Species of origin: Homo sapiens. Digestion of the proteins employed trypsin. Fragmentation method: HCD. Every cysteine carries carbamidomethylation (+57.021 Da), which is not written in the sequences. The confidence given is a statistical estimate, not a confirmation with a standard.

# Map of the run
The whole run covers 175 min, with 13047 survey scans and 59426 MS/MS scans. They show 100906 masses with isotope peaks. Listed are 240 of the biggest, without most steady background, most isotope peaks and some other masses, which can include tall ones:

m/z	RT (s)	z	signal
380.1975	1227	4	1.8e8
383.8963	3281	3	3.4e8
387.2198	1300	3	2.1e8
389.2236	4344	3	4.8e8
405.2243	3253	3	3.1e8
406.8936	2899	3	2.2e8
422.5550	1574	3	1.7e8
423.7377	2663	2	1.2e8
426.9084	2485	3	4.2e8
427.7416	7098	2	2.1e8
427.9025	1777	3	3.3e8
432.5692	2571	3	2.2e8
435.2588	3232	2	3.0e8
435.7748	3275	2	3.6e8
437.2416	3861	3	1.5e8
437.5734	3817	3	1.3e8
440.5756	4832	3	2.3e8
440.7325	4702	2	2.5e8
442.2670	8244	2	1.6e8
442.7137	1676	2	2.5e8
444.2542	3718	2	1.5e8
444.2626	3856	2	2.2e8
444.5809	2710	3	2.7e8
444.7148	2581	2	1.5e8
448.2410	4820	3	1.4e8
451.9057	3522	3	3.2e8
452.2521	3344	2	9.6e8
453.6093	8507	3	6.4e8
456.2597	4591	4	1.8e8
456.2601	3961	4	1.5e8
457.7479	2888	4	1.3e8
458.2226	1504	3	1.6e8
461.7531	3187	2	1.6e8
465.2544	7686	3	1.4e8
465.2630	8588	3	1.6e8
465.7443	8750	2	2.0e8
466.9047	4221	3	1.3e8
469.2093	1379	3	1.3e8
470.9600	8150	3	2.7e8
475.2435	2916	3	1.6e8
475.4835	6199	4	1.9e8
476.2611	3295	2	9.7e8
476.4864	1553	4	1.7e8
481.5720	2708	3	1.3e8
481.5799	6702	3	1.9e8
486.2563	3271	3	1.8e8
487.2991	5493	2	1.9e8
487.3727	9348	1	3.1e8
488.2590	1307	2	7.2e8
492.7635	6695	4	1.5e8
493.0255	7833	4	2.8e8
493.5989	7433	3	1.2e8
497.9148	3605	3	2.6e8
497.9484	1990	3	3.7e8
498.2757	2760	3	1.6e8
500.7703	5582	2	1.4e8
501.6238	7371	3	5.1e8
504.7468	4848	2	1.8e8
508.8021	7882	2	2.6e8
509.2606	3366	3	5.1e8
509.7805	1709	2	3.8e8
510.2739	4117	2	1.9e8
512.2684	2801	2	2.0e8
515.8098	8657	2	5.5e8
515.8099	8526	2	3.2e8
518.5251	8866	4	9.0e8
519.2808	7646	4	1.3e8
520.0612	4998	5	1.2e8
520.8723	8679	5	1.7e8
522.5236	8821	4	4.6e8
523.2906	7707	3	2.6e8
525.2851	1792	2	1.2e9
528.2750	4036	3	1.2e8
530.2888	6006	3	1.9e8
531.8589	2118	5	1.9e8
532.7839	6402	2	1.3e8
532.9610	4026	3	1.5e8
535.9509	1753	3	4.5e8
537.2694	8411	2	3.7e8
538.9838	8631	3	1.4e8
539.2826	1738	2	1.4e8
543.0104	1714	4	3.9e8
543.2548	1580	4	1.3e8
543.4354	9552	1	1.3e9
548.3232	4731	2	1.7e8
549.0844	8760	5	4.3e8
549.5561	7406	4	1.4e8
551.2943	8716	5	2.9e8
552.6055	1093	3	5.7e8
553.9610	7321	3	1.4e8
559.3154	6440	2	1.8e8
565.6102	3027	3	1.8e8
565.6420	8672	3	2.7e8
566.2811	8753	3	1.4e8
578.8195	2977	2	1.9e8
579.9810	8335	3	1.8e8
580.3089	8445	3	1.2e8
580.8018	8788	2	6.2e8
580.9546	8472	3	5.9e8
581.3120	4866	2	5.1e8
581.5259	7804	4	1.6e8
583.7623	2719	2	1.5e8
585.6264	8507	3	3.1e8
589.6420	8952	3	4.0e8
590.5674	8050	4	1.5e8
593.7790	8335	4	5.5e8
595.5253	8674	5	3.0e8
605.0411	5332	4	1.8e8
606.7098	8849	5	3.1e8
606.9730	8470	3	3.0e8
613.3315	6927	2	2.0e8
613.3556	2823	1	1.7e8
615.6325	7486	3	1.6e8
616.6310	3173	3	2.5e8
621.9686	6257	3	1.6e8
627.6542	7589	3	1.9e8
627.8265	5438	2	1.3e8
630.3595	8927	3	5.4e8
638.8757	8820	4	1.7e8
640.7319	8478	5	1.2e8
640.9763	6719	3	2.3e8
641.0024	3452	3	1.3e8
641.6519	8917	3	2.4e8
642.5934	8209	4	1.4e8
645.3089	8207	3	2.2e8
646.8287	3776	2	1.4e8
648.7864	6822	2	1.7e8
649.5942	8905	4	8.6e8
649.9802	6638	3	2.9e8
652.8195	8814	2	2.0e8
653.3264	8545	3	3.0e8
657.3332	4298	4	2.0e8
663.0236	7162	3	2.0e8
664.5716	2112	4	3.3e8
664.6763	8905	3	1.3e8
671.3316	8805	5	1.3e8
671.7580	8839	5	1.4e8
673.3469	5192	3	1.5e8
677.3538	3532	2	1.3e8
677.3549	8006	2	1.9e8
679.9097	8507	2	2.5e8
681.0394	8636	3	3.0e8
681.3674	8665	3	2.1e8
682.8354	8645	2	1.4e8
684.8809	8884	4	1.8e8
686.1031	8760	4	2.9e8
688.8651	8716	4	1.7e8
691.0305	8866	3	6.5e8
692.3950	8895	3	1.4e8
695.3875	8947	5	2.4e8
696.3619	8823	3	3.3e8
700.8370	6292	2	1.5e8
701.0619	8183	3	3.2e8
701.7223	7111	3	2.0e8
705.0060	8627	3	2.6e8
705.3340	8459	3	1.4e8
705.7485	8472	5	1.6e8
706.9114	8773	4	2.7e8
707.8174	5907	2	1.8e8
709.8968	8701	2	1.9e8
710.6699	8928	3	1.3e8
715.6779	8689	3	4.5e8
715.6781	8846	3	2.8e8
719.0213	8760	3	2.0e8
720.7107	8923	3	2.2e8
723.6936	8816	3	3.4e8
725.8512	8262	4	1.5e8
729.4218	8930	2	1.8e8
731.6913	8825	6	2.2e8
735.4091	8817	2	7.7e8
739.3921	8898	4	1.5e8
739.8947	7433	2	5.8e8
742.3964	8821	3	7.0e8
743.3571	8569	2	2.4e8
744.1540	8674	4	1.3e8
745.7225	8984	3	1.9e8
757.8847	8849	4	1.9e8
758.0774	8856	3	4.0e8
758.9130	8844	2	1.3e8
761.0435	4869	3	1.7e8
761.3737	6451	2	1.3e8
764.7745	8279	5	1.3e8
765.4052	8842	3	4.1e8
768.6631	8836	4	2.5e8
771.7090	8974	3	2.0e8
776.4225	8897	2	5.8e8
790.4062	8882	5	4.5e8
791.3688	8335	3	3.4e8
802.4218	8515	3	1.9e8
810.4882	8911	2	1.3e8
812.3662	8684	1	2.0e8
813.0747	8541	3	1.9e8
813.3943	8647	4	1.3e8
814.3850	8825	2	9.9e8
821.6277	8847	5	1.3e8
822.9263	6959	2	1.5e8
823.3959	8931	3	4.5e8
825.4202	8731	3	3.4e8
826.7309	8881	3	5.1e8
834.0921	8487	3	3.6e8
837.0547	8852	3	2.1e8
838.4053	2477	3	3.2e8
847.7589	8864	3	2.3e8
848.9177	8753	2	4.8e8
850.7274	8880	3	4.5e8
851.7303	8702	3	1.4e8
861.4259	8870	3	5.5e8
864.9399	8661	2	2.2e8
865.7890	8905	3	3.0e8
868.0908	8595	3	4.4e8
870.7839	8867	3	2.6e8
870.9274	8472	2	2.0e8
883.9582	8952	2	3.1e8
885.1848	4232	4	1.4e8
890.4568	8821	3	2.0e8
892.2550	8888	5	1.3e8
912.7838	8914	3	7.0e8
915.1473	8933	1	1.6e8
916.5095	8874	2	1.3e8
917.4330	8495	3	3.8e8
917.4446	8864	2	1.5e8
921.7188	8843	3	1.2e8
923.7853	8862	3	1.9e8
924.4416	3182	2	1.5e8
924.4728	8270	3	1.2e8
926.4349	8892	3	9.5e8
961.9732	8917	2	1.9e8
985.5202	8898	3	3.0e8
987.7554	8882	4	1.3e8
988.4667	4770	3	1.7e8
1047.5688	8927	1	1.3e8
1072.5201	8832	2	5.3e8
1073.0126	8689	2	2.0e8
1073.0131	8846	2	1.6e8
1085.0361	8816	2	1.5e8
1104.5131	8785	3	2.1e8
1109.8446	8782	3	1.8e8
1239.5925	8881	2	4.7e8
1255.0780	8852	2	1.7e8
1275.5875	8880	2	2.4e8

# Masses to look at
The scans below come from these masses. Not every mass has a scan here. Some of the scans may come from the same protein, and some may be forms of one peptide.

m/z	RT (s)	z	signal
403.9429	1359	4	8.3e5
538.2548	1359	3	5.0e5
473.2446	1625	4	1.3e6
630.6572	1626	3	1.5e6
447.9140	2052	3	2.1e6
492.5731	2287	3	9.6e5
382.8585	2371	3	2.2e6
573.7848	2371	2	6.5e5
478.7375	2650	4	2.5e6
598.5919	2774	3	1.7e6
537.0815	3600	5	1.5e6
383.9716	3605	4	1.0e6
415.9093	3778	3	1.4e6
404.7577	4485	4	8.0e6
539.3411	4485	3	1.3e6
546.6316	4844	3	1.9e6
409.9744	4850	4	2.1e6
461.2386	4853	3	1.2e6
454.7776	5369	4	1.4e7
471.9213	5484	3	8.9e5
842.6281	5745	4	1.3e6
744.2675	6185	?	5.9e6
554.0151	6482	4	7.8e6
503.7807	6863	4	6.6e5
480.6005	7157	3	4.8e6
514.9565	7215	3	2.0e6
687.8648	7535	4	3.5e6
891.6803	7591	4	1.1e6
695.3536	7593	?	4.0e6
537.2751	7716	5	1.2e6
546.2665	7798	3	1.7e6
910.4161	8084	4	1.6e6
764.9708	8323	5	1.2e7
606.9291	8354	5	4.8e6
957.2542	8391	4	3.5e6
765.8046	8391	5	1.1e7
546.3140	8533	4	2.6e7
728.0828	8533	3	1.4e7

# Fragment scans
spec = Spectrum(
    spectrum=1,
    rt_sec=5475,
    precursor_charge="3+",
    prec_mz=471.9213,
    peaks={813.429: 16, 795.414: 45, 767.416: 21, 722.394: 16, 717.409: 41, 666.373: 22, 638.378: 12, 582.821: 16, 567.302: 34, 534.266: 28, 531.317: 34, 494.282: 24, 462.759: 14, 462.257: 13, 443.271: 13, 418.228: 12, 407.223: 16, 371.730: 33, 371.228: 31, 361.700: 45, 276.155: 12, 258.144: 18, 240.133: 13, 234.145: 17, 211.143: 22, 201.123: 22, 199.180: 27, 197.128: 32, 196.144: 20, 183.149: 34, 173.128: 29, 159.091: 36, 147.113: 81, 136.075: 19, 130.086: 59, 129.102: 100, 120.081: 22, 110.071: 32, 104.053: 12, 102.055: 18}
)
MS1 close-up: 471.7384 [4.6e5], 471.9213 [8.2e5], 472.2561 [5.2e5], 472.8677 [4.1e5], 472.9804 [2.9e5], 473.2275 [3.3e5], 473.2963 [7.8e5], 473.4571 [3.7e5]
Interpreted peaks:
104.053 imm(M)
110.071 imm(H)
129.102 y1-H2O
130.086 y1-NH3
147.113 y1
173.128 a2
201.123 b2
234.145 y2
361.700 b6++
462.257 y4
494.282 b4
534.266 b9++
722.394 b6
Rank 1: SLRHLDVMDLSK [very high, 99%]

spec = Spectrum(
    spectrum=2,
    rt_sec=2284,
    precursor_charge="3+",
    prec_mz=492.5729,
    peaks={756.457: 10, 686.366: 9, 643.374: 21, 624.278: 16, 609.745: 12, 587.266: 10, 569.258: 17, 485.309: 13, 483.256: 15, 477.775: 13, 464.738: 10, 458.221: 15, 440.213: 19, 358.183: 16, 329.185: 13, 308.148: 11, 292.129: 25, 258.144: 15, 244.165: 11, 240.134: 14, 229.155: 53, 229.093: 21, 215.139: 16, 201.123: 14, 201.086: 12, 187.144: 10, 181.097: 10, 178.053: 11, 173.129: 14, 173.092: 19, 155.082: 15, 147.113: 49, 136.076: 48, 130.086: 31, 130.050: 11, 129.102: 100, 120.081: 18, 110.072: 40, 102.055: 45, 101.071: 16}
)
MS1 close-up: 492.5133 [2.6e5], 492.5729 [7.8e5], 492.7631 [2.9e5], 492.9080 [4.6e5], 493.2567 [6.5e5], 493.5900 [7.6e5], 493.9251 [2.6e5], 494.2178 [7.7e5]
Interpreted peaks: no assignments
Rank 1: none found

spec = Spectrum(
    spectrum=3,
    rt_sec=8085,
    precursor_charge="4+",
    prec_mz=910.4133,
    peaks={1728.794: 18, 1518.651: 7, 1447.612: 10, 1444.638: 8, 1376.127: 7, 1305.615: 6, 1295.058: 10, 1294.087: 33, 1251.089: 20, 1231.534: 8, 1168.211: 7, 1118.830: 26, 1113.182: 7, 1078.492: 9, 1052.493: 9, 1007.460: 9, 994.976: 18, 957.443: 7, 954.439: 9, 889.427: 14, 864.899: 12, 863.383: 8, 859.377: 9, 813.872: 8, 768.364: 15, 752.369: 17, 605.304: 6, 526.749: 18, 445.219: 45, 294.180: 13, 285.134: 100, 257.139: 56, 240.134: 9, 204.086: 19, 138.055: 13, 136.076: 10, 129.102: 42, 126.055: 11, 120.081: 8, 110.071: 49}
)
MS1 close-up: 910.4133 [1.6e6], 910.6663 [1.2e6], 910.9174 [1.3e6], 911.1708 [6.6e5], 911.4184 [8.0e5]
Interpreted peaks:
110.071 imm(H)
120.081 imm(F)
136.076 imm(Y)
257.139 a2
285.134 b2
294.180 y2
445.219 b8++
526.749 b9++
605.304 int PEAGIH
752.369 b7
863.383 b16++
864.899 y15++
889.427 b8
954.439 y8
957.443 y17++
1052.493 b9
1118.830 y31+++
1231.534 y10
1294.087 y24++
1447.612 y12
1518.651 y13
1728.794 y15
Rank 1: HFPEAGIHYPDSTTGDGKPLATDYNGNCSLEKF [high, 90%]

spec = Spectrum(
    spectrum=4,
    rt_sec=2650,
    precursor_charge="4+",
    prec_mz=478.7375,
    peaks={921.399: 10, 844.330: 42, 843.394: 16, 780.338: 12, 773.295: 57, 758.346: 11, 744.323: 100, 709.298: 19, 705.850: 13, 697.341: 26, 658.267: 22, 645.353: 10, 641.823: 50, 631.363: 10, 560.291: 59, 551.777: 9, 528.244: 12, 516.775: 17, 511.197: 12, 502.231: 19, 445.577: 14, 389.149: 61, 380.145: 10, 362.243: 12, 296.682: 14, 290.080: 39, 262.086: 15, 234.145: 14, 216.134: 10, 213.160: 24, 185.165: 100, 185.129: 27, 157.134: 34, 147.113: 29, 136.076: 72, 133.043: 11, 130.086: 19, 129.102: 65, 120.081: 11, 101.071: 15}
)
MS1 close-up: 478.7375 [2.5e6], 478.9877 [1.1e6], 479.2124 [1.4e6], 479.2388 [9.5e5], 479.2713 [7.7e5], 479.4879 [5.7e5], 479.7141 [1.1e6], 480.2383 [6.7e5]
Interpreted peaks:
101.071 imm(Q)
129.102 y1-H2O
130.086 y1-NH3
133.043 a1
136.076 imm(Y)
147.113 y1
185.165 int VL-CO
213.160 int VL
216.134 int SK
262.086 a2
290.080 b2
362.243 y3
389.149 b3
502.231 b4
516.775 y9++
551.777 y10-NH3++
560.291 y10++
641.823 y11++
697.341 y12-NH3++
705.850 y12++
Rank 1: CEVLQYSAREAQDSKK [very high, 98%]
Likely also present: IADFGM[Oxidation]CK [z=2] - b2 185.129, y4 511.197, y5 658.267, y6 773.295, y7 844.330

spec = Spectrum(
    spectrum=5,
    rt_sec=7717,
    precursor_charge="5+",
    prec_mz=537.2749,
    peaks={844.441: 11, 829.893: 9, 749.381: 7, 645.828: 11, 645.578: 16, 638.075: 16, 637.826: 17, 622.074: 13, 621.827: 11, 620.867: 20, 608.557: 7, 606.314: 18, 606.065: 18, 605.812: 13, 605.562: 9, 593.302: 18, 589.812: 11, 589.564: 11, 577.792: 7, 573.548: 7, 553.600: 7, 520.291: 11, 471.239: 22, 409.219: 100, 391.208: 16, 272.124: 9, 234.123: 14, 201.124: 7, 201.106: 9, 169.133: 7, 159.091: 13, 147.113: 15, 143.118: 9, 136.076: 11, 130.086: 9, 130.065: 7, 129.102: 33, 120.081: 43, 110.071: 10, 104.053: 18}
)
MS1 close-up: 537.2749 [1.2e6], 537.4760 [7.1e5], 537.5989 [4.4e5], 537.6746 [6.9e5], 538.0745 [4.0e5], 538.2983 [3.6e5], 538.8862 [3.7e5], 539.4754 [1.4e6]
Interpreted peaks:
104.053 imm(M)
110.071 imm(H)
120.081 imm(F)
129.102 y1-H2O
130.086 y1-NH3
147.113 y1
234.123 a2
471.239 y8++
553.600 y14+++
593.302 y10++
749.381 b12++
829.893 y14++
Rank 1: NFIHRDIKPDNFLMGIGRHCNK [low, 60%]; else something else [low, 40%]

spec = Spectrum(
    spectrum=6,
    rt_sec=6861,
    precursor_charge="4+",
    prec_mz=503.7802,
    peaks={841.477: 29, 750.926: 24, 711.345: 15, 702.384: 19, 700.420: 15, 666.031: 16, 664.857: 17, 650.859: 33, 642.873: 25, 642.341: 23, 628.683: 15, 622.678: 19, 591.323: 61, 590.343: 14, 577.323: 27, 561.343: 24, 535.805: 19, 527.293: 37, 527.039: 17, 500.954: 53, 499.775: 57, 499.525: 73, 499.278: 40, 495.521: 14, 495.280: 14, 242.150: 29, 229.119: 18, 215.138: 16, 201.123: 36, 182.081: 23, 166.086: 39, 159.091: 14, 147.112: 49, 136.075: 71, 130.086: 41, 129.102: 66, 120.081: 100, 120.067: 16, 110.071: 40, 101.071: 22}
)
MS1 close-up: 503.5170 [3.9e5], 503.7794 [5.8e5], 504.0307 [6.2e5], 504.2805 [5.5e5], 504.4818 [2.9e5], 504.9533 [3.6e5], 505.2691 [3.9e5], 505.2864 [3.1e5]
Interpreted peaks:
101.071 a1
110.071 imm(H)
129.102 y1-H2O
130.086 y1-NH3
136.075 imm(Y)
147.112 y1
499.278 parent-H2O++++
499.525 parent-NH3++++
499.775 parent-NH3++++ isotope
527.293 int LYHL
561.343 y9++
590.343 y14+++
628.683 y15+++
642.873 y10++
711.345 b6-NH3
Rank 1: QDNRTLYHLRLLVQDK [high, 90%]

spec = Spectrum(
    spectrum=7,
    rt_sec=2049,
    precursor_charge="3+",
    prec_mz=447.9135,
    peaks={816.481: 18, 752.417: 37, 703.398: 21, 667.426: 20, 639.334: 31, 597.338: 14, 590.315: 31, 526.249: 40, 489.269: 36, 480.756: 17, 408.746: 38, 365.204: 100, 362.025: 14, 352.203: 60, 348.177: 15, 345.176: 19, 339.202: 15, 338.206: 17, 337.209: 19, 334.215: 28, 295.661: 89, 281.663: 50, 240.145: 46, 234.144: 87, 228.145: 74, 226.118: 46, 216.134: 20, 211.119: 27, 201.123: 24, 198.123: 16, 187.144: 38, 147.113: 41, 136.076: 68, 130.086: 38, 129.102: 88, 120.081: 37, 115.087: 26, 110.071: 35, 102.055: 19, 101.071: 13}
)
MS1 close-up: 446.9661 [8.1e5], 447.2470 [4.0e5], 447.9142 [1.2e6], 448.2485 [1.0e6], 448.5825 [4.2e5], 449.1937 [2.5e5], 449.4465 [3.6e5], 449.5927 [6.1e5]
Interpreted peaks:
101.071 imm(Q)
102.055 imm(E)
110.071 imm(H)
129.102 y1-H2O
130.086 y1-NH3
136.076 imm(Y)
147.113 y1
198.123 int PQ-CO
211.119 b2-NH3
216.134 y2-H2O
226.118 int PQ
228.145 b2
234.144 y2
295.661 b5++
337.209 a3
339.202 int PQL
345.176 y3-H2O
348.177 b3-NH3
352.203 b6++
365.204 b3
408.746 b7++
480.756 y8-NH3++
489.269 y8++
526.249 y4
590.315 b5
639.334 y5
703.398 b6
752.417 y6
816.481 b7
Rank 1: ARHPQLLYESK [very high, 99%]

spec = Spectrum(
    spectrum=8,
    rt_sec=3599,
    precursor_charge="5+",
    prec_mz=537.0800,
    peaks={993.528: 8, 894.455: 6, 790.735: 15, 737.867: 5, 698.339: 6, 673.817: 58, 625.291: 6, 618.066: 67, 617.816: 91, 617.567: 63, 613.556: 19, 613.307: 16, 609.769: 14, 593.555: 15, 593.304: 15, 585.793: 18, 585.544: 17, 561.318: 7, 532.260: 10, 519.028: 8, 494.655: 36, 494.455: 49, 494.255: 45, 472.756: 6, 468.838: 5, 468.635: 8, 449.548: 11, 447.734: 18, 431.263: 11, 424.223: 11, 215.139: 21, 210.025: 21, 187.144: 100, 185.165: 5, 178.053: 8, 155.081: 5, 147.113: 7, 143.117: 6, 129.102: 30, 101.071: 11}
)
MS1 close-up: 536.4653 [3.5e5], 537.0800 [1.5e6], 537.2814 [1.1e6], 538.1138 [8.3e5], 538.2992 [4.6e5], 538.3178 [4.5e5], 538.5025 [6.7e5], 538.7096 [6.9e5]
Interpreted peaks:
101.071 imm(Q)
129.102 y1-H2O
147.113 y1
187.144 a2
215.139 b2
424.223 y7++
449.548 y12+++
494.255 y22^5
494.455 y22^5 isotope
494.655 y22^5 2nd isotope
532.260 y9++
625.291 y11++
673.817 y12++
737.867 y13++
790.735 y21+++
Rank 1: TLPGMNRPIQVKPADSESRGEDRK [high, 90%]

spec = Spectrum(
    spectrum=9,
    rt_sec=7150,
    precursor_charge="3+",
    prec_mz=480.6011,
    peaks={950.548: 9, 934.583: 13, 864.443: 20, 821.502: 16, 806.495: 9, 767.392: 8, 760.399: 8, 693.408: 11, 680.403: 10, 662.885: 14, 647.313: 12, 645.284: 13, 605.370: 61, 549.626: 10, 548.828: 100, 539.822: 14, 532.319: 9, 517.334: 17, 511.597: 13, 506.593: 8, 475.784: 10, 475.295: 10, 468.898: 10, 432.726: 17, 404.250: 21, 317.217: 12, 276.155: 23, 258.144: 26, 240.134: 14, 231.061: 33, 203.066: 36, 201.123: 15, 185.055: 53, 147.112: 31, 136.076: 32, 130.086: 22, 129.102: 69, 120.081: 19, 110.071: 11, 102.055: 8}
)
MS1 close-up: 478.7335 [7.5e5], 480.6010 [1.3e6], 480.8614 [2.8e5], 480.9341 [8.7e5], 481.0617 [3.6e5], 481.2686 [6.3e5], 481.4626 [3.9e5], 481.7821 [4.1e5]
Interpreted peaks:
102.055 imm(E)
120.081 imm(F)
129.102 y1-H2O
130.086 y1-NH3
136.076 imm(Y)
147.112 y1
203.066 a2
231.061 b2
258.144 y2-H2O
276.155 y2
404.250 y3
475.295 y7++
517.334 y4
539.822 y8-H2O++
548.828 y8++
605.370 y9++
647.313 b5
662.885 y10++
680.403 y5
760.399 b6
Rank 1: DDIFRIYIKEK [very high, 99%]

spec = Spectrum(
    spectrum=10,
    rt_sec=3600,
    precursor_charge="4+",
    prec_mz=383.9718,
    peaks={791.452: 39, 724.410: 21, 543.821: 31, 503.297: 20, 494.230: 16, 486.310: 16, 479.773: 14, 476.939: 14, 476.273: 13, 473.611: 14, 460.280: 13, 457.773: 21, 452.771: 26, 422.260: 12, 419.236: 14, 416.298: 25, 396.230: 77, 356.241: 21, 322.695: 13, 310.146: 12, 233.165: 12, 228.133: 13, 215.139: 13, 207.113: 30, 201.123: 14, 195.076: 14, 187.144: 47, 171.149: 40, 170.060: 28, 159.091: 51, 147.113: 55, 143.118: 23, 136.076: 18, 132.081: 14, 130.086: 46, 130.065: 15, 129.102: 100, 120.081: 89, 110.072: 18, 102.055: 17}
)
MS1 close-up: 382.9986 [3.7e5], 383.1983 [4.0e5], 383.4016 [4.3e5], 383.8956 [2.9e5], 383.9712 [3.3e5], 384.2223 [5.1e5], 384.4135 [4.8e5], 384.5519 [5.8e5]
Interpreted peaks:
120.081 imm(F)
129.102 y1-H2O
130.086 y1-NH3
147.113 y1
322.695 y6++
396.230 y7++
452.771 y8++
473.611 y13+++
503.297 y9++
543.821 y10-H2O++
724.410 b7-H2O
791.452 y7
Rank 1: NSRAVTIFIRGGNK [high, 90%]

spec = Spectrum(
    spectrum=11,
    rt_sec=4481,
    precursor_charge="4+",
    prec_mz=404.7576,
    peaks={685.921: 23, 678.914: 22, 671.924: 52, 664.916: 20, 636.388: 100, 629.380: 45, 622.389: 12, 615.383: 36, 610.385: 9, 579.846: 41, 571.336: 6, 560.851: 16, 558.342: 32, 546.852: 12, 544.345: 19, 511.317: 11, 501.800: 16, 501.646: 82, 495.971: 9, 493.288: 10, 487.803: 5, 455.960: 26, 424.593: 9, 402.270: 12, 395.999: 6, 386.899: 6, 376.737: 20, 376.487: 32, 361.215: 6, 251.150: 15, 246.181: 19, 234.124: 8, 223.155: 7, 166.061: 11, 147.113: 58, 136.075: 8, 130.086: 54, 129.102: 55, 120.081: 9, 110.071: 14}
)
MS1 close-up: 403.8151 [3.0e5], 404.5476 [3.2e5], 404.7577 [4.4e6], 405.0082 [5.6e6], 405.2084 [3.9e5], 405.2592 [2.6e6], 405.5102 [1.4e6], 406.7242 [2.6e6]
Interpreted peaks:
110.071 imm(H)
129.102 y1-H2O
130.086 y1-NH3
147.113 y1
223.155 a2
246.181 y2
251.150 b2
376.487 y14++++
376.737 y14++++ isotope
402.270 y4
424.593 b12+++
455.960 y13+++
493.288 b9-NH3++
501.646 y14+++
501.800 b9++
558.342 b10++
636.388 b12++
685.921 b13++
Rank 1: LHGRTLRPALVGVVK [very high, 99%]

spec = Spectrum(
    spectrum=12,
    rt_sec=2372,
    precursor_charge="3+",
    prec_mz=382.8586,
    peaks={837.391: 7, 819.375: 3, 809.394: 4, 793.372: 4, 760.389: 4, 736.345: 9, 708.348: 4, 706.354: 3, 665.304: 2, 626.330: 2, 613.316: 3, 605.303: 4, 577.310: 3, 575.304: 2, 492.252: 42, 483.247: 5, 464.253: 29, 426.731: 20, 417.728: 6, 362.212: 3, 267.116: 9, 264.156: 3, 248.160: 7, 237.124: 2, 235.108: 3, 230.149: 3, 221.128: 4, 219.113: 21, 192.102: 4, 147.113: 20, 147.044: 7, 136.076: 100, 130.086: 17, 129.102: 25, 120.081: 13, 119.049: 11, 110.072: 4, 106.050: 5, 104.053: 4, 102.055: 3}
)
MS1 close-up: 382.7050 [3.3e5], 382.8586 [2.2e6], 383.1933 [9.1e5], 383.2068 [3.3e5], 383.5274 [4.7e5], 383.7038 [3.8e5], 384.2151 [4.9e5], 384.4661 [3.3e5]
Interpreted peaks:
102.055 imm(E)
104.053 imm(M)
120.081 imm(F)
129.102 y1-H2O
130.086 y1-NH3
136.076 imm(Y)
147.113 y1
230.149 y2-H2O
248.160 y2
267.116 a2
362.212 y6++
417.728 y7-H2O++
426.731 y7++
483.247 y8-H2O++
492.252 y8++
Rank 1: YMERFTATK [very high, 99%]

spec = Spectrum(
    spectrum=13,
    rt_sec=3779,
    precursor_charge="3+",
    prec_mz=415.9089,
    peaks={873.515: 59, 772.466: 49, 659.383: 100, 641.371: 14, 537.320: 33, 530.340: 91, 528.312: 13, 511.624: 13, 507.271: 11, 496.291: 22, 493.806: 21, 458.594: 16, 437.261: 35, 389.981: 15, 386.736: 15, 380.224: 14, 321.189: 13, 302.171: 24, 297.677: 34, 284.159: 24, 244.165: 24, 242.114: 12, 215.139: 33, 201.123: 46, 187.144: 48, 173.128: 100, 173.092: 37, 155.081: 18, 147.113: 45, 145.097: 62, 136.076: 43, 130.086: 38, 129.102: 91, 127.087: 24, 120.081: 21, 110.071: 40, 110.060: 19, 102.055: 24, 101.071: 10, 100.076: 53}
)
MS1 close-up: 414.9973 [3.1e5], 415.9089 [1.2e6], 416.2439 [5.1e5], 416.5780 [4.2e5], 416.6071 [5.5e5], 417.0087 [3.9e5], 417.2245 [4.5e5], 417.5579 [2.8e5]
Interpreted peaks:
102.055 imm(E)
129.102 y1-H2O
130.086 y1-NH3
145.097 a2
147.113 y1
155.081 b2-H2O
173.092 b2
173.128 int SL-CO
187.144 int LT-CO
201.123 int SL
215.139 int LT
242.114 b3-H2O
284.159 int TSL-H2O
302.171 int TSL
321.189 y6-H2O++
386.736 y7++
437.261 y8++
493.806 y9++
528.312 y10-H2O++
530.340 y5
537.320 y10++
641.371 y6-H2O
659.383 y6
772.466 y7
873.515 y8
Rank 1: ATSLTLEGGRLK [very high, 99%]

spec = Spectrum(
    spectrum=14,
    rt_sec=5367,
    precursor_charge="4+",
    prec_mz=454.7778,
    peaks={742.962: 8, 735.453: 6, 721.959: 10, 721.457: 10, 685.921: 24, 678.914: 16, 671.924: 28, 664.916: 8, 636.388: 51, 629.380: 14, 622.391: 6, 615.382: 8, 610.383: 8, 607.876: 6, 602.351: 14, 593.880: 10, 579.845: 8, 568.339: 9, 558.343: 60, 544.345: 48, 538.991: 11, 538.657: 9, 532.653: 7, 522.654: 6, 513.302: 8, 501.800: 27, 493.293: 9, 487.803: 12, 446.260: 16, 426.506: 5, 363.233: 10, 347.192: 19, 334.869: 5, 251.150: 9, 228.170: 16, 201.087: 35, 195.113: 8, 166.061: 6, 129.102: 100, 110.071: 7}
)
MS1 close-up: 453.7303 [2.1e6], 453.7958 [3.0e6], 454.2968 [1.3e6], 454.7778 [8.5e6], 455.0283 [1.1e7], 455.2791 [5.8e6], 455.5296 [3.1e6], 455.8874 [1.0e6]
Against scan 11, the neutral mass is about 200.08 Da heavier. The peaks in common include scan 11's b2, b9++, b10++, b12++ and b13++. Moved by the same mass, divided by the ion's charge: that scan's y1 to 347.192 (y3 here), y2 to 446.260 (y4 here), y4 to 602.351 (y6 here), y13+++ to 522.654 (y15+++ here), y14+++ to 568.339 (y16+++ here).
Interpreted peaks:
110.071 imm(H)
201.087 y2-H2O
228.170 int VK
251.150 b2
334.869 b9+++
347.192 y3
426.506 y16++++
446.260 y4
501.800 b9++
522.654 y15+++
558.343 b10++
568.339 y16+++
602.351 y6
607.876 b11++
636.388 b12++
685.921 b13++
735.453 b14++
Rank 1: LHGRTLRPALVGVVKEA [very high, 99%]

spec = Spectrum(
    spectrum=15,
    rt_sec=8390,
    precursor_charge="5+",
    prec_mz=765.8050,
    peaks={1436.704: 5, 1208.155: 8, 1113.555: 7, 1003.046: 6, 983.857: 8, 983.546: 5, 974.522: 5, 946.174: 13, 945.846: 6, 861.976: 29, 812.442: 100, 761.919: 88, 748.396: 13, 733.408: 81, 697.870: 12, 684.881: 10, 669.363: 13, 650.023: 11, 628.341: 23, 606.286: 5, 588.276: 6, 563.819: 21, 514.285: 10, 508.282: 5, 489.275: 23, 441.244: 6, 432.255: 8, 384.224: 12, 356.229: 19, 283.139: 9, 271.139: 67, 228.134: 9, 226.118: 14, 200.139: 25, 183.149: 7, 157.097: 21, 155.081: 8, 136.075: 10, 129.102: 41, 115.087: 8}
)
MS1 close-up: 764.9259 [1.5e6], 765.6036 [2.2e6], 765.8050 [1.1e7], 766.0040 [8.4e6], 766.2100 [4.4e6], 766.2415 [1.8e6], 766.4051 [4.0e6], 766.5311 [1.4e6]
Interpreted peaks:
129.102 a2
136.075 imm(Y)
155.081 int GP
157.097 b2
200.139 int NI-CO
226.118 int PQ
228.134 int NI
271.139 b3
283.139 int GPQ
356.229 a4
384.224 b4
432.255 y3
441.244 b5
489.275 y13+++
508.282 y14+++
514.285 y9++
563.819 y10++
628.341 y11++
650.023 y18+++
684.881 y12++
733.408 y13++
761.919 y14++
812.442 y15++
861.976 y16++
1003.046 y19++
1208.155 y23++
Rank 1: GVNIGGAGSYIYEKPLAEGPQVTGPIEVPAARAEERK picked at isotope +1 [very high, 99%]

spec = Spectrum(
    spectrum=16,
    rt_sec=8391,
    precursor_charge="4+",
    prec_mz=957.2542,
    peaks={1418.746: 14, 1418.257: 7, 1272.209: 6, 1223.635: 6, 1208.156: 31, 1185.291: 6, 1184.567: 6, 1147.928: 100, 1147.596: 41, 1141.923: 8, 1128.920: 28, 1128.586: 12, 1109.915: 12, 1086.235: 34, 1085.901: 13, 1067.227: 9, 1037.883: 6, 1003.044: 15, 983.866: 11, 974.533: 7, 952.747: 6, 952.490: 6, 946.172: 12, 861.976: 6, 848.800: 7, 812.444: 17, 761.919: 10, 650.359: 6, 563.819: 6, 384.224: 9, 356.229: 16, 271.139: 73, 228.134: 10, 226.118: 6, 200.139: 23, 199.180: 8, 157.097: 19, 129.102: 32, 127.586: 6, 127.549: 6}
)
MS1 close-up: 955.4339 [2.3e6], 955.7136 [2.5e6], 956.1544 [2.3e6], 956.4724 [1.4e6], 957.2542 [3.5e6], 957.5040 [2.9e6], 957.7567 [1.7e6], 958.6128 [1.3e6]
Interpreted peaks:
129.102 a2
157.097 b2
200.139 int NI-CO
226.118 int PQ
228.134 int NI
271.139 b3
356.229 a4
384.224 b4
563.819 y10++
761.919 y14++
812.444 y15++
861.976 y16++
952.490 parent-NH3++++
952.747 parent-NH3++++ isotope
974.533 y18++
1003.044 y19++
1037.883 y28+++
1085.901 y30+++
1086.235 y30+++ isotope
1128.586 y32+++
1128.920 y32+++ isotope
1147.596 y33+++
1147.928 y33+++ isotope
1185.291 y34+++
1208.156 y23++
1272.209 y24++
1418.257 y26++
Rank 1: GVNIGGAGSYIYEKPLAEGPQVTGPIEVPAARAEERK picked at isotope +2 [high, 90%]

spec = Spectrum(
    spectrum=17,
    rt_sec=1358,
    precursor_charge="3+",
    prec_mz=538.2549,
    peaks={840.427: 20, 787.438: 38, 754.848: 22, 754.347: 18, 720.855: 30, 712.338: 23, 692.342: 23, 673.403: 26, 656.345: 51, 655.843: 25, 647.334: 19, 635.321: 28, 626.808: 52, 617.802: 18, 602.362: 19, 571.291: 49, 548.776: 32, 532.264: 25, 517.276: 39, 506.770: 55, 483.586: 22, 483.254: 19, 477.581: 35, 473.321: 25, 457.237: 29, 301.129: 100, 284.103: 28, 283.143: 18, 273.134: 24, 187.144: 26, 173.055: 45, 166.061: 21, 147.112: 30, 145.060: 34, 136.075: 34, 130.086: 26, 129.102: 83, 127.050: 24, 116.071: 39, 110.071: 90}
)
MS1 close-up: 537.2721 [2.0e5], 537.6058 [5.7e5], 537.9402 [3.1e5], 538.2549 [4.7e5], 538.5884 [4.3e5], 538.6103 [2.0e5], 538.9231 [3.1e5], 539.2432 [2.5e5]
Interpreted peaks:
110.071 imm(H)
129.102 y1-H2O
130.086 y1-NH3
145.060 a2
147.112 y1
173.055 b2
457.237 y7++
506.770 y8++
571.291 y9++
626.808 y10-NH3++
635.321 y10++
692.342 y11++
712.338 y12-NH3++
720.855 y12++
Rank 1: DGGNQEVEIARCHK [very high, 99%]

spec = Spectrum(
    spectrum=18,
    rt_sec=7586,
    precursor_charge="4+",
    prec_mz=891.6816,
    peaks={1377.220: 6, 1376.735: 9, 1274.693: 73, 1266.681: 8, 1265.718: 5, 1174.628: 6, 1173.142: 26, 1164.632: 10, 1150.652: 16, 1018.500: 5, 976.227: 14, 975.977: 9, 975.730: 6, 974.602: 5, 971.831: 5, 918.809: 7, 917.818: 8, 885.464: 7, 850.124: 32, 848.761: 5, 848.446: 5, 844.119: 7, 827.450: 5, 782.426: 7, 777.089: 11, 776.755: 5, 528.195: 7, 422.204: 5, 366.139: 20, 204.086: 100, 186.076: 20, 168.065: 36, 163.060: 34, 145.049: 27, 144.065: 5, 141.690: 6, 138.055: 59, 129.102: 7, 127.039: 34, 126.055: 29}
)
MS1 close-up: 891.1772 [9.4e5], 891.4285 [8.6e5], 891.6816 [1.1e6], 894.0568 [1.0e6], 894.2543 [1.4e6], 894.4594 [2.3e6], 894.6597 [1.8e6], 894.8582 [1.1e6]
Interpreted peaks: no assignments
Rank 1: no confident match

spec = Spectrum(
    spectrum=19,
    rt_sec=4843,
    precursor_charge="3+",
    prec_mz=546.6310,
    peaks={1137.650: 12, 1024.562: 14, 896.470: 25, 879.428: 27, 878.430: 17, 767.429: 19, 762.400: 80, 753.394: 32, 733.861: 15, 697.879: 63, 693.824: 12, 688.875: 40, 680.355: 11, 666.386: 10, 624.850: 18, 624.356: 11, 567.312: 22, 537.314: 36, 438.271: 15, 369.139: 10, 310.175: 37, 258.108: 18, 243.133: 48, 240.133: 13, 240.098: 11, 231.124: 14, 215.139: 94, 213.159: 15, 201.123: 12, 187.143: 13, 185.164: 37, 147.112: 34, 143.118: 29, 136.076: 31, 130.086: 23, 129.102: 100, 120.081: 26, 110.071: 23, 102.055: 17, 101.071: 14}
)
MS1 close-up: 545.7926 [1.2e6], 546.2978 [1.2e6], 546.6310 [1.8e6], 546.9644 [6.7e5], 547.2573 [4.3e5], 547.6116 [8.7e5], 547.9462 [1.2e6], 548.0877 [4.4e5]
Interpreted peaks:
101.071 imm(Q)
102.055 imm(E)
129.102 y1-H2O
130.086 y1-NH3
136.076 imm(Y)
147.112 y1
201.123 int TV
215.139 a2
240.098 int EQ-H2O
243.133 b2
258.108 int EQ
310.175 y2
438.271 y3
567.312 y4
624.356 y10-H2O++
624.850 y10-NH3++
666.386 y5
688.875 y11-H2O++
697.879 y11++
753.394 y12-H2O++
762.400 y12++
767.429 y6
896.470 y7
1024.562 y8
1137.650 y9
Rank 1: LEEQLKETVEKYK picked at isotope +1 [very high, 99%]

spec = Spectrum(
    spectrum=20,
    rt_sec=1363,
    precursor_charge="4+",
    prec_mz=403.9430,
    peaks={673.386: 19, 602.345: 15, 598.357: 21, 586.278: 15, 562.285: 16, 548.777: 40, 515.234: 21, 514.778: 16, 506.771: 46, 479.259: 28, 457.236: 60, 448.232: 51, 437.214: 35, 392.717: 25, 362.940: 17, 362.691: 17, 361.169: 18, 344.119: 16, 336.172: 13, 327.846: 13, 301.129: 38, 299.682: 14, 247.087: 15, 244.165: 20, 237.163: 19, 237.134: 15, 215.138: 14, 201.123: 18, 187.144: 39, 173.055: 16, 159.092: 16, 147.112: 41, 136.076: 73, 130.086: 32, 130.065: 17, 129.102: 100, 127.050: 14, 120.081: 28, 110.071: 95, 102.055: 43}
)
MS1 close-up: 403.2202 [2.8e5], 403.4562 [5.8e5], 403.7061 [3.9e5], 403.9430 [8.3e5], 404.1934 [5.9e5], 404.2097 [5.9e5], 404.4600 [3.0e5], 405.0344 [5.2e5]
The same neutral mass as scan 17, at another charge and at about the same time. The peaks in common include that scan's b2, y1, y7++ and y8++.
Interpreted peaks:
102.055 imm(E)
110.071 imm(H)
129.102 y1-H2O
130.086 y1-NH3
147.112 y1
173.055 b2
336.172 y5++
344.119 b4
392.717 y6++
448.232 y7-H2O++
457.236 y7++
506.771 y8++
562.285 y9-H2O++
Rank 1: DGGNQEVEIARCHK [very high, 99%]

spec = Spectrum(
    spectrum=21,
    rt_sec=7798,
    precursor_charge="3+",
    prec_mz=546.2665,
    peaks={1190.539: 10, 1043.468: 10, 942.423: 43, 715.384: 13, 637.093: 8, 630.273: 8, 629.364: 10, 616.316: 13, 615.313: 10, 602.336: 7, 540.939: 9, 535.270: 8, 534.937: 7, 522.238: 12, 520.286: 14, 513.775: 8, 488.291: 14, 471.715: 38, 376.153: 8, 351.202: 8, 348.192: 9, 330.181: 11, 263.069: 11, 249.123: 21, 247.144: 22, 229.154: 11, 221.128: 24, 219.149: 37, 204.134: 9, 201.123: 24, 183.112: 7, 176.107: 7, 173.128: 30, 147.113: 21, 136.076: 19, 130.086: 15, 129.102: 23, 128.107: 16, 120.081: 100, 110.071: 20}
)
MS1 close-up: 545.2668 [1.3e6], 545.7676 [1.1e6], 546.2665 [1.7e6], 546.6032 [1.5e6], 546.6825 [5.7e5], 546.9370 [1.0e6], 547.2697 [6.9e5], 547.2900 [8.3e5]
Interpreted peaks:
110.071 imm(H)
120.081 imm(F)
129.102 y1-H2O
130.086 y1-NH3
147.113 y1
173.128 a2
183.112 b2-H2O
201.123 b2
219.149 int FV-CO
221.128 int TF-CO
247.144 int FV
249.123 int TF
330.181 b3-H2O
348.192 b3
471.715 y7++
522.238 y8++
942.423 y7
1043.468 y8
1190.539 y9
Rank 1: VTFVFTPSQHWCK [very high, 99%]

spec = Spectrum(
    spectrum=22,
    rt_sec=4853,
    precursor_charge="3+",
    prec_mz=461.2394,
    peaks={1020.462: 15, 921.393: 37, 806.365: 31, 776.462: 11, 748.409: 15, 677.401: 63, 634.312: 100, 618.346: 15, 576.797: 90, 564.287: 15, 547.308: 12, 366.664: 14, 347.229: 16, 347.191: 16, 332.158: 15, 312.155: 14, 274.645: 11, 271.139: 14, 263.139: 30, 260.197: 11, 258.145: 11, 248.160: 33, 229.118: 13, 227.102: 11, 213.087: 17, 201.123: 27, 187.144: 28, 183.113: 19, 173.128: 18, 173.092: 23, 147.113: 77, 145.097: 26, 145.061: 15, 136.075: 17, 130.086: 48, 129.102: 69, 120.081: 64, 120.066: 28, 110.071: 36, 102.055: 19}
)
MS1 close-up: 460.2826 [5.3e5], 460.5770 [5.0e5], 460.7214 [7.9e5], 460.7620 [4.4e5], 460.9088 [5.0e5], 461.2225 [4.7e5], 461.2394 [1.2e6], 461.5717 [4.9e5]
Interpreted peaks:
102.055 imm(E)
129.102 y1-H2O
130.086 y1-NH3
136.075 imm(Y)
147.113 y1
201.123 a2
229.118 b2
248.160 y2
274.645 b4++
347.229 y3
576.797 y9++
634.312 y10++
Rank 1: LDYRLEEDVTK picked at isotope +1 [very high, 99%]

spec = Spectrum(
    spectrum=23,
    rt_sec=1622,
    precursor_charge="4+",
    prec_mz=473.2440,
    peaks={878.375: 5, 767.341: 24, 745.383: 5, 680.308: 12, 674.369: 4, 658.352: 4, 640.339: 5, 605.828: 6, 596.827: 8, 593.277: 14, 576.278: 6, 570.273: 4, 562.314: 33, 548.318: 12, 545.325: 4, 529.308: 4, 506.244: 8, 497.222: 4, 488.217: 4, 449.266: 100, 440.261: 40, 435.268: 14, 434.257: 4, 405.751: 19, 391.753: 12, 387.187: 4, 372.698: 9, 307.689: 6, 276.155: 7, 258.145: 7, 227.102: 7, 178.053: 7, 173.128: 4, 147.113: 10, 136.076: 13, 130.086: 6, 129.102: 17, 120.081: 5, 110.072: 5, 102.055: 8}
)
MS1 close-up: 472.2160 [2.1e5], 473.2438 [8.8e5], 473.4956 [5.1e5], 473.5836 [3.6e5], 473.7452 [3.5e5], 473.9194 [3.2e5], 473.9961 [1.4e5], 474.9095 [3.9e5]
Interpreted peaks:
102.055 imm(E)
129.102 y1-H2O
130.086 y1-NH3
147.113 y1
227.102 int PE
258.145 y2-H2O
276.155 y2
307.689 b5++
387.187 y3-H2O
405.751 b7++
440.261 b8-H2O++
449.266 b8++
488.217 y9-H2O++
497.222 y9++
506.244 y4
562.314 b10++
593.277 y5
596.827 b11-H2O++
605.828 b11++
640.339 b12-H2O++
680.308 y6
767.341 y7
878.375 y8-H2O
Rank 1: RSRLTPVSPESSSTEEK [very high, 99%]

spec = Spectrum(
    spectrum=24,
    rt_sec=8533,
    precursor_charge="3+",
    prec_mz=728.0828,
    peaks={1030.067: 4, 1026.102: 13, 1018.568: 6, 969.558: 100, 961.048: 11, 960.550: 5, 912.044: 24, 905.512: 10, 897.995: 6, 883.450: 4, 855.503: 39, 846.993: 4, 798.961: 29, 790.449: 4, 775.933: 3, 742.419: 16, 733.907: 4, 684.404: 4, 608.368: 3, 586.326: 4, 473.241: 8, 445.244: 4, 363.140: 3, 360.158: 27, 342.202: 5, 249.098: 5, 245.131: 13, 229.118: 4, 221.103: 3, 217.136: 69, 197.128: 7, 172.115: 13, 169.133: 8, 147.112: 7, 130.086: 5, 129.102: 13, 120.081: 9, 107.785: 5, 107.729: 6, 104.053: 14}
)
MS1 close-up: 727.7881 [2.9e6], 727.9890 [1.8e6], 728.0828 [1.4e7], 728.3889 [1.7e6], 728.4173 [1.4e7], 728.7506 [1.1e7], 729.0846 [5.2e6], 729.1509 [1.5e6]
Interpreted peaks:
104.053 imm(M)
129.102 y1-H2O
130.086 y1-NH3
147.112 y1
217.136 a2
229.118 int ID
245.131 b2
342.202 int IDL
360.158 b3
445.244 a4
473.241 b4
586.326 b5
608.368 y16+++
684.404 y18+++
733.907 y13-NH3++
742.419 y13++
790.449 y14-NH3++
798.961 y14++
846.993 y15-NH3++
855.503 y15++
897.995 b16++
912.044 y16++
960.550 y17-H2O++
961.048 y17-NH3++
969.558 y17++
1018.568 b18++
1026.102 y18++
Rank 1: MIDLIIPRGSSQLVRDIQK [high, 90%]

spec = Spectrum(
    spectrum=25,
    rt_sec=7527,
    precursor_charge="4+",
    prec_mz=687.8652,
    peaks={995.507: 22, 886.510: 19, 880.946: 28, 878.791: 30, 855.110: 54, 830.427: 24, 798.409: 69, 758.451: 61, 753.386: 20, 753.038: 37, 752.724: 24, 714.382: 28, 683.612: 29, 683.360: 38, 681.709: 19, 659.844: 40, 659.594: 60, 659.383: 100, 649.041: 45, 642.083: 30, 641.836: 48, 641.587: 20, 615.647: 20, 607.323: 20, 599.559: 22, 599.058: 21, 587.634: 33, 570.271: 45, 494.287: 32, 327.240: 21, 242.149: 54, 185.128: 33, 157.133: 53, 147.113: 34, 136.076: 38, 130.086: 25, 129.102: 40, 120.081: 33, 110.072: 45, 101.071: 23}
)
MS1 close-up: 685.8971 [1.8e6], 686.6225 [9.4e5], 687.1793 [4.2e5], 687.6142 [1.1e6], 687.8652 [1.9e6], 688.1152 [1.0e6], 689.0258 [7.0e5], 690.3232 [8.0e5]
Interpreted peaks:
101.071 imm(Q)
110.072 imm(H)
129.102 y1-H2O
130.086 y1-NH3
136.076 imm(Y)
147.113 y1
157.133 a2
185.128 b2
242.149 b3
494.287 y9++
587.634 b16+++
607.323 b6
641.587 y23++++
641.836 y23++++ isotope
642.083 y23++++ 2nd isotope
659.383 y6
683.360 parent-NH3++++
683.612 parent-NH3++++ isotope
714.382 y19+++
752.724 y20+++
758.451 y7
798.409 y21+++
855.110 y23+++
878.791 y24+++
880.946 b16++
886.510 y8
995.507 b18++
Rank 1: LAGLHDAILRMPHGYDTQVGERGLK picked at isotope +1 [high, 90%]

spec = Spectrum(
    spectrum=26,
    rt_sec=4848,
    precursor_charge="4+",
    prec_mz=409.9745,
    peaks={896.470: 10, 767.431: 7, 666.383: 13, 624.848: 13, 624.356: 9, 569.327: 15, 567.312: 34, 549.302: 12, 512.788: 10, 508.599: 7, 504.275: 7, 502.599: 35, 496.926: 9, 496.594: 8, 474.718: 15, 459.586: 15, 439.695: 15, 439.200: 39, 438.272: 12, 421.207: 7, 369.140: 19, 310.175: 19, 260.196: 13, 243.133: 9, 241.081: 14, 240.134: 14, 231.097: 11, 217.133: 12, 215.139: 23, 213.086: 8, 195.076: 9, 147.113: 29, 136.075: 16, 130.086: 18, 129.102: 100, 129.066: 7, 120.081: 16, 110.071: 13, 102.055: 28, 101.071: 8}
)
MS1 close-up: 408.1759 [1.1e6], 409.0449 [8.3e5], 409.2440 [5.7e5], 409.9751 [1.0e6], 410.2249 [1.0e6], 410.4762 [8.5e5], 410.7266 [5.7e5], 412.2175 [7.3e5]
Interpreted peaks:
101.071 imm(Q)
102.055 imm(E)
129.102 y1-H2O
130.086 y1-NH3
136.075 imm(Y)
147.113 y1
215.139 a2
243.133 b2
310.175 y2
421.207 int EKY
438.272 y3
504.275 y8-NH3++
508.599 y12+++
512.788 y8++
549.302 y4-H2O
567.312 y4
569.327 y9++
624.356 y10-H2O++
624.848 y10-NH3++
666.383 y5
767.431 y6
896.470 y7
Rank 1: LEEQLKETVEKYK [very high, 99%]

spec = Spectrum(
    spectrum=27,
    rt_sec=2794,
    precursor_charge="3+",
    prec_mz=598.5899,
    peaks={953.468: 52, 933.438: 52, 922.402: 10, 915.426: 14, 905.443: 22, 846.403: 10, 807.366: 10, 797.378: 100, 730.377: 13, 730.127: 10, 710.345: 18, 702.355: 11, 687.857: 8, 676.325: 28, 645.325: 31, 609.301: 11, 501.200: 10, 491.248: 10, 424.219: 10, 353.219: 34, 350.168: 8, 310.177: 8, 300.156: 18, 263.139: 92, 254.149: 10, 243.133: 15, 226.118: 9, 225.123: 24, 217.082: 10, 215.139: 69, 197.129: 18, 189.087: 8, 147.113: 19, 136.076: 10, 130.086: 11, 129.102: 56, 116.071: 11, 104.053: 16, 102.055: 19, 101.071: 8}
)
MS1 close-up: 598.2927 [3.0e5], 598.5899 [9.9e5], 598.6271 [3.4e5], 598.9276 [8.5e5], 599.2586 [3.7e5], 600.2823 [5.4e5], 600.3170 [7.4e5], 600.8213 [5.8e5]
Interpreted peaks:
101.071 imm(Q)
102.055 imm(E)
104.053 imm(M)
129.102 y1-H2O
130.086 y1-NH3
147.113 y1
491.248 y4
501.200 b5
676.325 y6
807.366 y7
922.402 y8
Rank 1: NSGQNLEEDMGQSEQK [high, 90%]

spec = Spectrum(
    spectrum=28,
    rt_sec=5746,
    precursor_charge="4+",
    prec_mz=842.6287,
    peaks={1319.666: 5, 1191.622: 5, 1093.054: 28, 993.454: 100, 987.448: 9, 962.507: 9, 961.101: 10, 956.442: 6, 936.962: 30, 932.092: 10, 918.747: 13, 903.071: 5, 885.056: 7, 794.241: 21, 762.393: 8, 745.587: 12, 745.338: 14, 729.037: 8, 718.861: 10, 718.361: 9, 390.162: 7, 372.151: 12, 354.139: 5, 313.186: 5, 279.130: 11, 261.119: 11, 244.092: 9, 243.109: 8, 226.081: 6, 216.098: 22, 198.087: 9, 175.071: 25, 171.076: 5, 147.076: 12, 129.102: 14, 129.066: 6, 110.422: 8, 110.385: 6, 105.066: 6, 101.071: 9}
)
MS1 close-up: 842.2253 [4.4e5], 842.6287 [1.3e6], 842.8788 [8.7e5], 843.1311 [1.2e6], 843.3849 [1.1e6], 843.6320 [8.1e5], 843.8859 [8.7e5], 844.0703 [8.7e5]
Interpreted peaks:
101.071 imm(Q)
129.066 int GA
129.102 y1-H2O
147.076 a2
175.071 b2
198.087 int SQ-H2O
216.098 int SQ
244.092 b3-H2O
313.186 int PSK
372.151 b4-H2O
390.162 b4
729.037 y21+++
762.393 y6
903.071 y25+++
932.092 y26+++
936.962 y18++
961.101 y27+++
962.507 y8
993.454 y28+++
1093.054 y21++
1191.622 y10
1319.666 y12
Rank 1: SSSQPSSCCSDPSKPGGNVEGATQSLAEQMRK [high, 90%]

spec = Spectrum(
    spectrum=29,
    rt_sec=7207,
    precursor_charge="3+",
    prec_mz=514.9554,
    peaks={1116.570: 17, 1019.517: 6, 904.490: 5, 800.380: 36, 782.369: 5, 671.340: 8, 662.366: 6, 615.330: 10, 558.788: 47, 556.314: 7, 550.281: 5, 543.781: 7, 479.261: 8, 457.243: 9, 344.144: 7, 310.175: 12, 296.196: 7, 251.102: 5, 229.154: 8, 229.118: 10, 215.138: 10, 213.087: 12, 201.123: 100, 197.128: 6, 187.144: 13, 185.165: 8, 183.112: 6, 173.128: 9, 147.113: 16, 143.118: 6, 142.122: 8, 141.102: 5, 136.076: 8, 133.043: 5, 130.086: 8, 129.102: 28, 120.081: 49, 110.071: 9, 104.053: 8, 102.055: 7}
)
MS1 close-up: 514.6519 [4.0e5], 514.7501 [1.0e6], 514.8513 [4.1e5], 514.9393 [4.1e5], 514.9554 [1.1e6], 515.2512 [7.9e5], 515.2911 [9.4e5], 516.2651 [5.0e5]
Interpreted peaks:
102.055 imm(E)
129.102 y1-H2O
130.086 y1-NH3
133.043 imm(C(cam))
147.113 y1
187.144 a2
197.128 b2-H2O
215.138 b2
296.196 b3-H2O
558.788 y9++
615.330 y10++
662.366 y5
904.490 y7
1019.517 y8
1116.570 y9
Rank 1: LTVLPDEICNLKK [very high, 99%]

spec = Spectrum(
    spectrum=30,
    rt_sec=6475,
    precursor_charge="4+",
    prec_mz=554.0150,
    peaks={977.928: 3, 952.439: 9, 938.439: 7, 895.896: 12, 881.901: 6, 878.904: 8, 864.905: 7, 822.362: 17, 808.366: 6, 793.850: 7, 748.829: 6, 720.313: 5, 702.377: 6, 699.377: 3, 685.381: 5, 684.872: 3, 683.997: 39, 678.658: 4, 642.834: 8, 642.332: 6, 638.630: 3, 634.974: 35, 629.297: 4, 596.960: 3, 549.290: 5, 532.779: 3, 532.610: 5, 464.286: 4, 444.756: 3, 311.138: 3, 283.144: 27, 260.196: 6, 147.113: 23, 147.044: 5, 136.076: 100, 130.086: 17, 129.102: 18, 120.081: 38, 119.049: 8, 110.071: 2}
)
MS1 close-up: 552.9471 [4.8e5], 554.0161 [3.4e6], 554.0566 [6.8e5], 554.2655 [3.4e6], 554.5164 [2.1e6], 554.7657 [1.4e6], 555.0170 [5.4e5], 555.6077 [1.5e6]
Interpreted peaks:
120.081 imm(F)
129.102 y1-H2O
130.086 y1-NH3
136.076 imm(Y)
147.113 y1
260.196 y2
283.144 a2
311.138 b2
464.286 y4
549.290 y9++
596.960 y14+++
634.974 y15+++
683.997 y16+++
Rank 1: YFNNERYEAQRYDGFLK [high, 90%]

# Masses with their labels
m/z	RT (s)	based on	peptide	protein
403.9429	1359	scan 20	DGGNQEVEIARCHK	PRKAR2A
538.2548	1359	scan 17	DGGNQEVEIARCHK	PRKAR2A
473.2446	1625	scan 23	RSRLTPVSPESSSTEEK	SQSTM1
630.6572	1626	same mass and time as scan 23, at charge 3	RSRLTPVSPESSSTEEK	SQSTM1
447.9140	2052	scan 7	ARHPQLLYESK	CSNK1A1
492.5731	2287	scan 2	unassigned	-
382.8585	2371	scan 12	YMERFTATK	LRRC57
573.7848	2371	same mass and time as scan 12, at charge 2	YMERFTATK	LRRC57
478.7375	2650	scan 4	CEVLQYSAREAQDSKK	NDUFA10
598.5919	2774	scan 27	NSGQNLEEDMGQSEQK	GRPEL1
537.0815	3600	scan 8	TLPGMNRPIQVKPADSESRGEDRK	CELF4 (or a close relative)
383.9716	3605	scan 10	NSRAVTIFIRGGNK	CCT5
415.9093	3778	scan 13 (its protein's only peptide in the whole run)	ATSLTLEGGRLK	USP32 (rests on one peptide)
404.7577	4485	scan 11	LHGRTLRPALVGVVK	GRPEL1
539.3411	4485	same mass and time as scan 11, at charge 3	LHGRTLRPALVGVVK	GRPEL1
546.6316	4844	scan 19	LEEQLKETVEKYK picked at isotope +1	GRPEL1
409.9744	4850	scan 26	LEEQLKETVEKYK	GRPEL1
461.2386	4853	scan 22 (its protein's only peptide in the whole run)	LDYRLEEDVTK picked at isotope +1	NAPEPLD (rests on one peptide)
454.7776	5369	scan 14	LHGRTLRPALVGVVKEA	GRPEL1
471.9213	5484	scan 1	SLRHLDVMDLSK	LRRC57
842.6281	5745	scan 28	SSSQPSSCCSDPSKPGGNVEGATQSLAEQMRK	SQSTM1
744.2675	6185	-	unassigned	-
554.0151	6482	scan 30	YFNNERYEAQRYDGFLK	ABCB7
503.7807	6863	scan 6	QDNRTLYHLRLLVQDK	NDUFA10
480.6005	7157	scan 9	DDIFRIYIKEK	SQSTM1
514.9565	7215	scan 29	LTVLPDEICNLKK	LRRC57
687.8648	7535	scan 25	LAGLHDAILRMPHGYDTQVGERGLK picked at isotope +1	ABCB7
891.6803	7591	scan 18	unassigned	-
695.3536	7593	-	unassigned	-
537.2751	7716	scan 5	NFIHRDIKPDNFLMGIGRHCNK (uncertain)	CSNK1A1, if the peptide is right
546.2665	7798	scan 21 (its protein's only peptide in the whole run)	VTFVFTPSQHWCK	NAPEPLD (rests on one peptide)
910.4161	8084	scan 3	HFPEAGIHYPDSTTGDGKPLATDYNGNCSLEKF	NDUFA10
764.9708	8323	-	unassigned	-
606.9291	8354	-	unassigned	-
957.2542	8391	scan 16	GVNIGGAGSYIYEKPLAEGPQVTGPIEVPAARAEERK picked at isotope +2	CRIP2
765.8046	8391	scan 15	GVNIGGAGSYIYEKPLAEGPQVTGPIEVPAARAEERK picked at isotope +1	CRIP2
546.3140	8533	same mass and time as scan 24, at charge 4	MIDLIIPRGSSQLVRDIQK	ALDH18A1
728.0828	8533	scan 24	MIDLIIPRGSSQLVRDIQK	ALDH18A1

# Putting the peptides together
- Scans 1, 12 and 29: 3 peptides of Leucine-rich repeat-containing protein 57 (LRRC57, Q8N9N7). These scans cover residues 74-86, 129-140 and 227-235 of its 239 residues.
- Scans 3, 4 and 6: 3 peptides of NADH dehydrogenase [ubiquinone] 1 alpha subcomplex subunit 10, mitochondrial (NDUFA10, O95299). These scans cover residues 85-117, 253-268 and 286-301 of its 355 residues.
- Scans 9, 23 and 28: 3 peptides of Sequestosome-1 (SQSTM1, Q13501). These scans cover residues 92-102 and 265-313 of its 440 residues.
- Scans 11, 14, 19, 26 and 27: 4 peptides of GrpE protein homolog 1, mitochondrial (GRPEL1, Q9HAV7). These scans cover residues 35-50, 67-79 and 201-217 of its 217 residues.
- Scans 21 and 22: 2 peptides of N-acyl-phosphatidylethanolamine-hydrolyzing phospholipase D (NAPEPLD, Q6IQ20). These scans cover residues 46-56 and 244-256 of its 393 residues.
- Scans 25 and 30: 2 peptides of Iron-sulfur clusters transporter ABCB7, mitochondrial (ABCB7, O75027). These scans cover residues 345-361 and 584-608 of its 752 residues.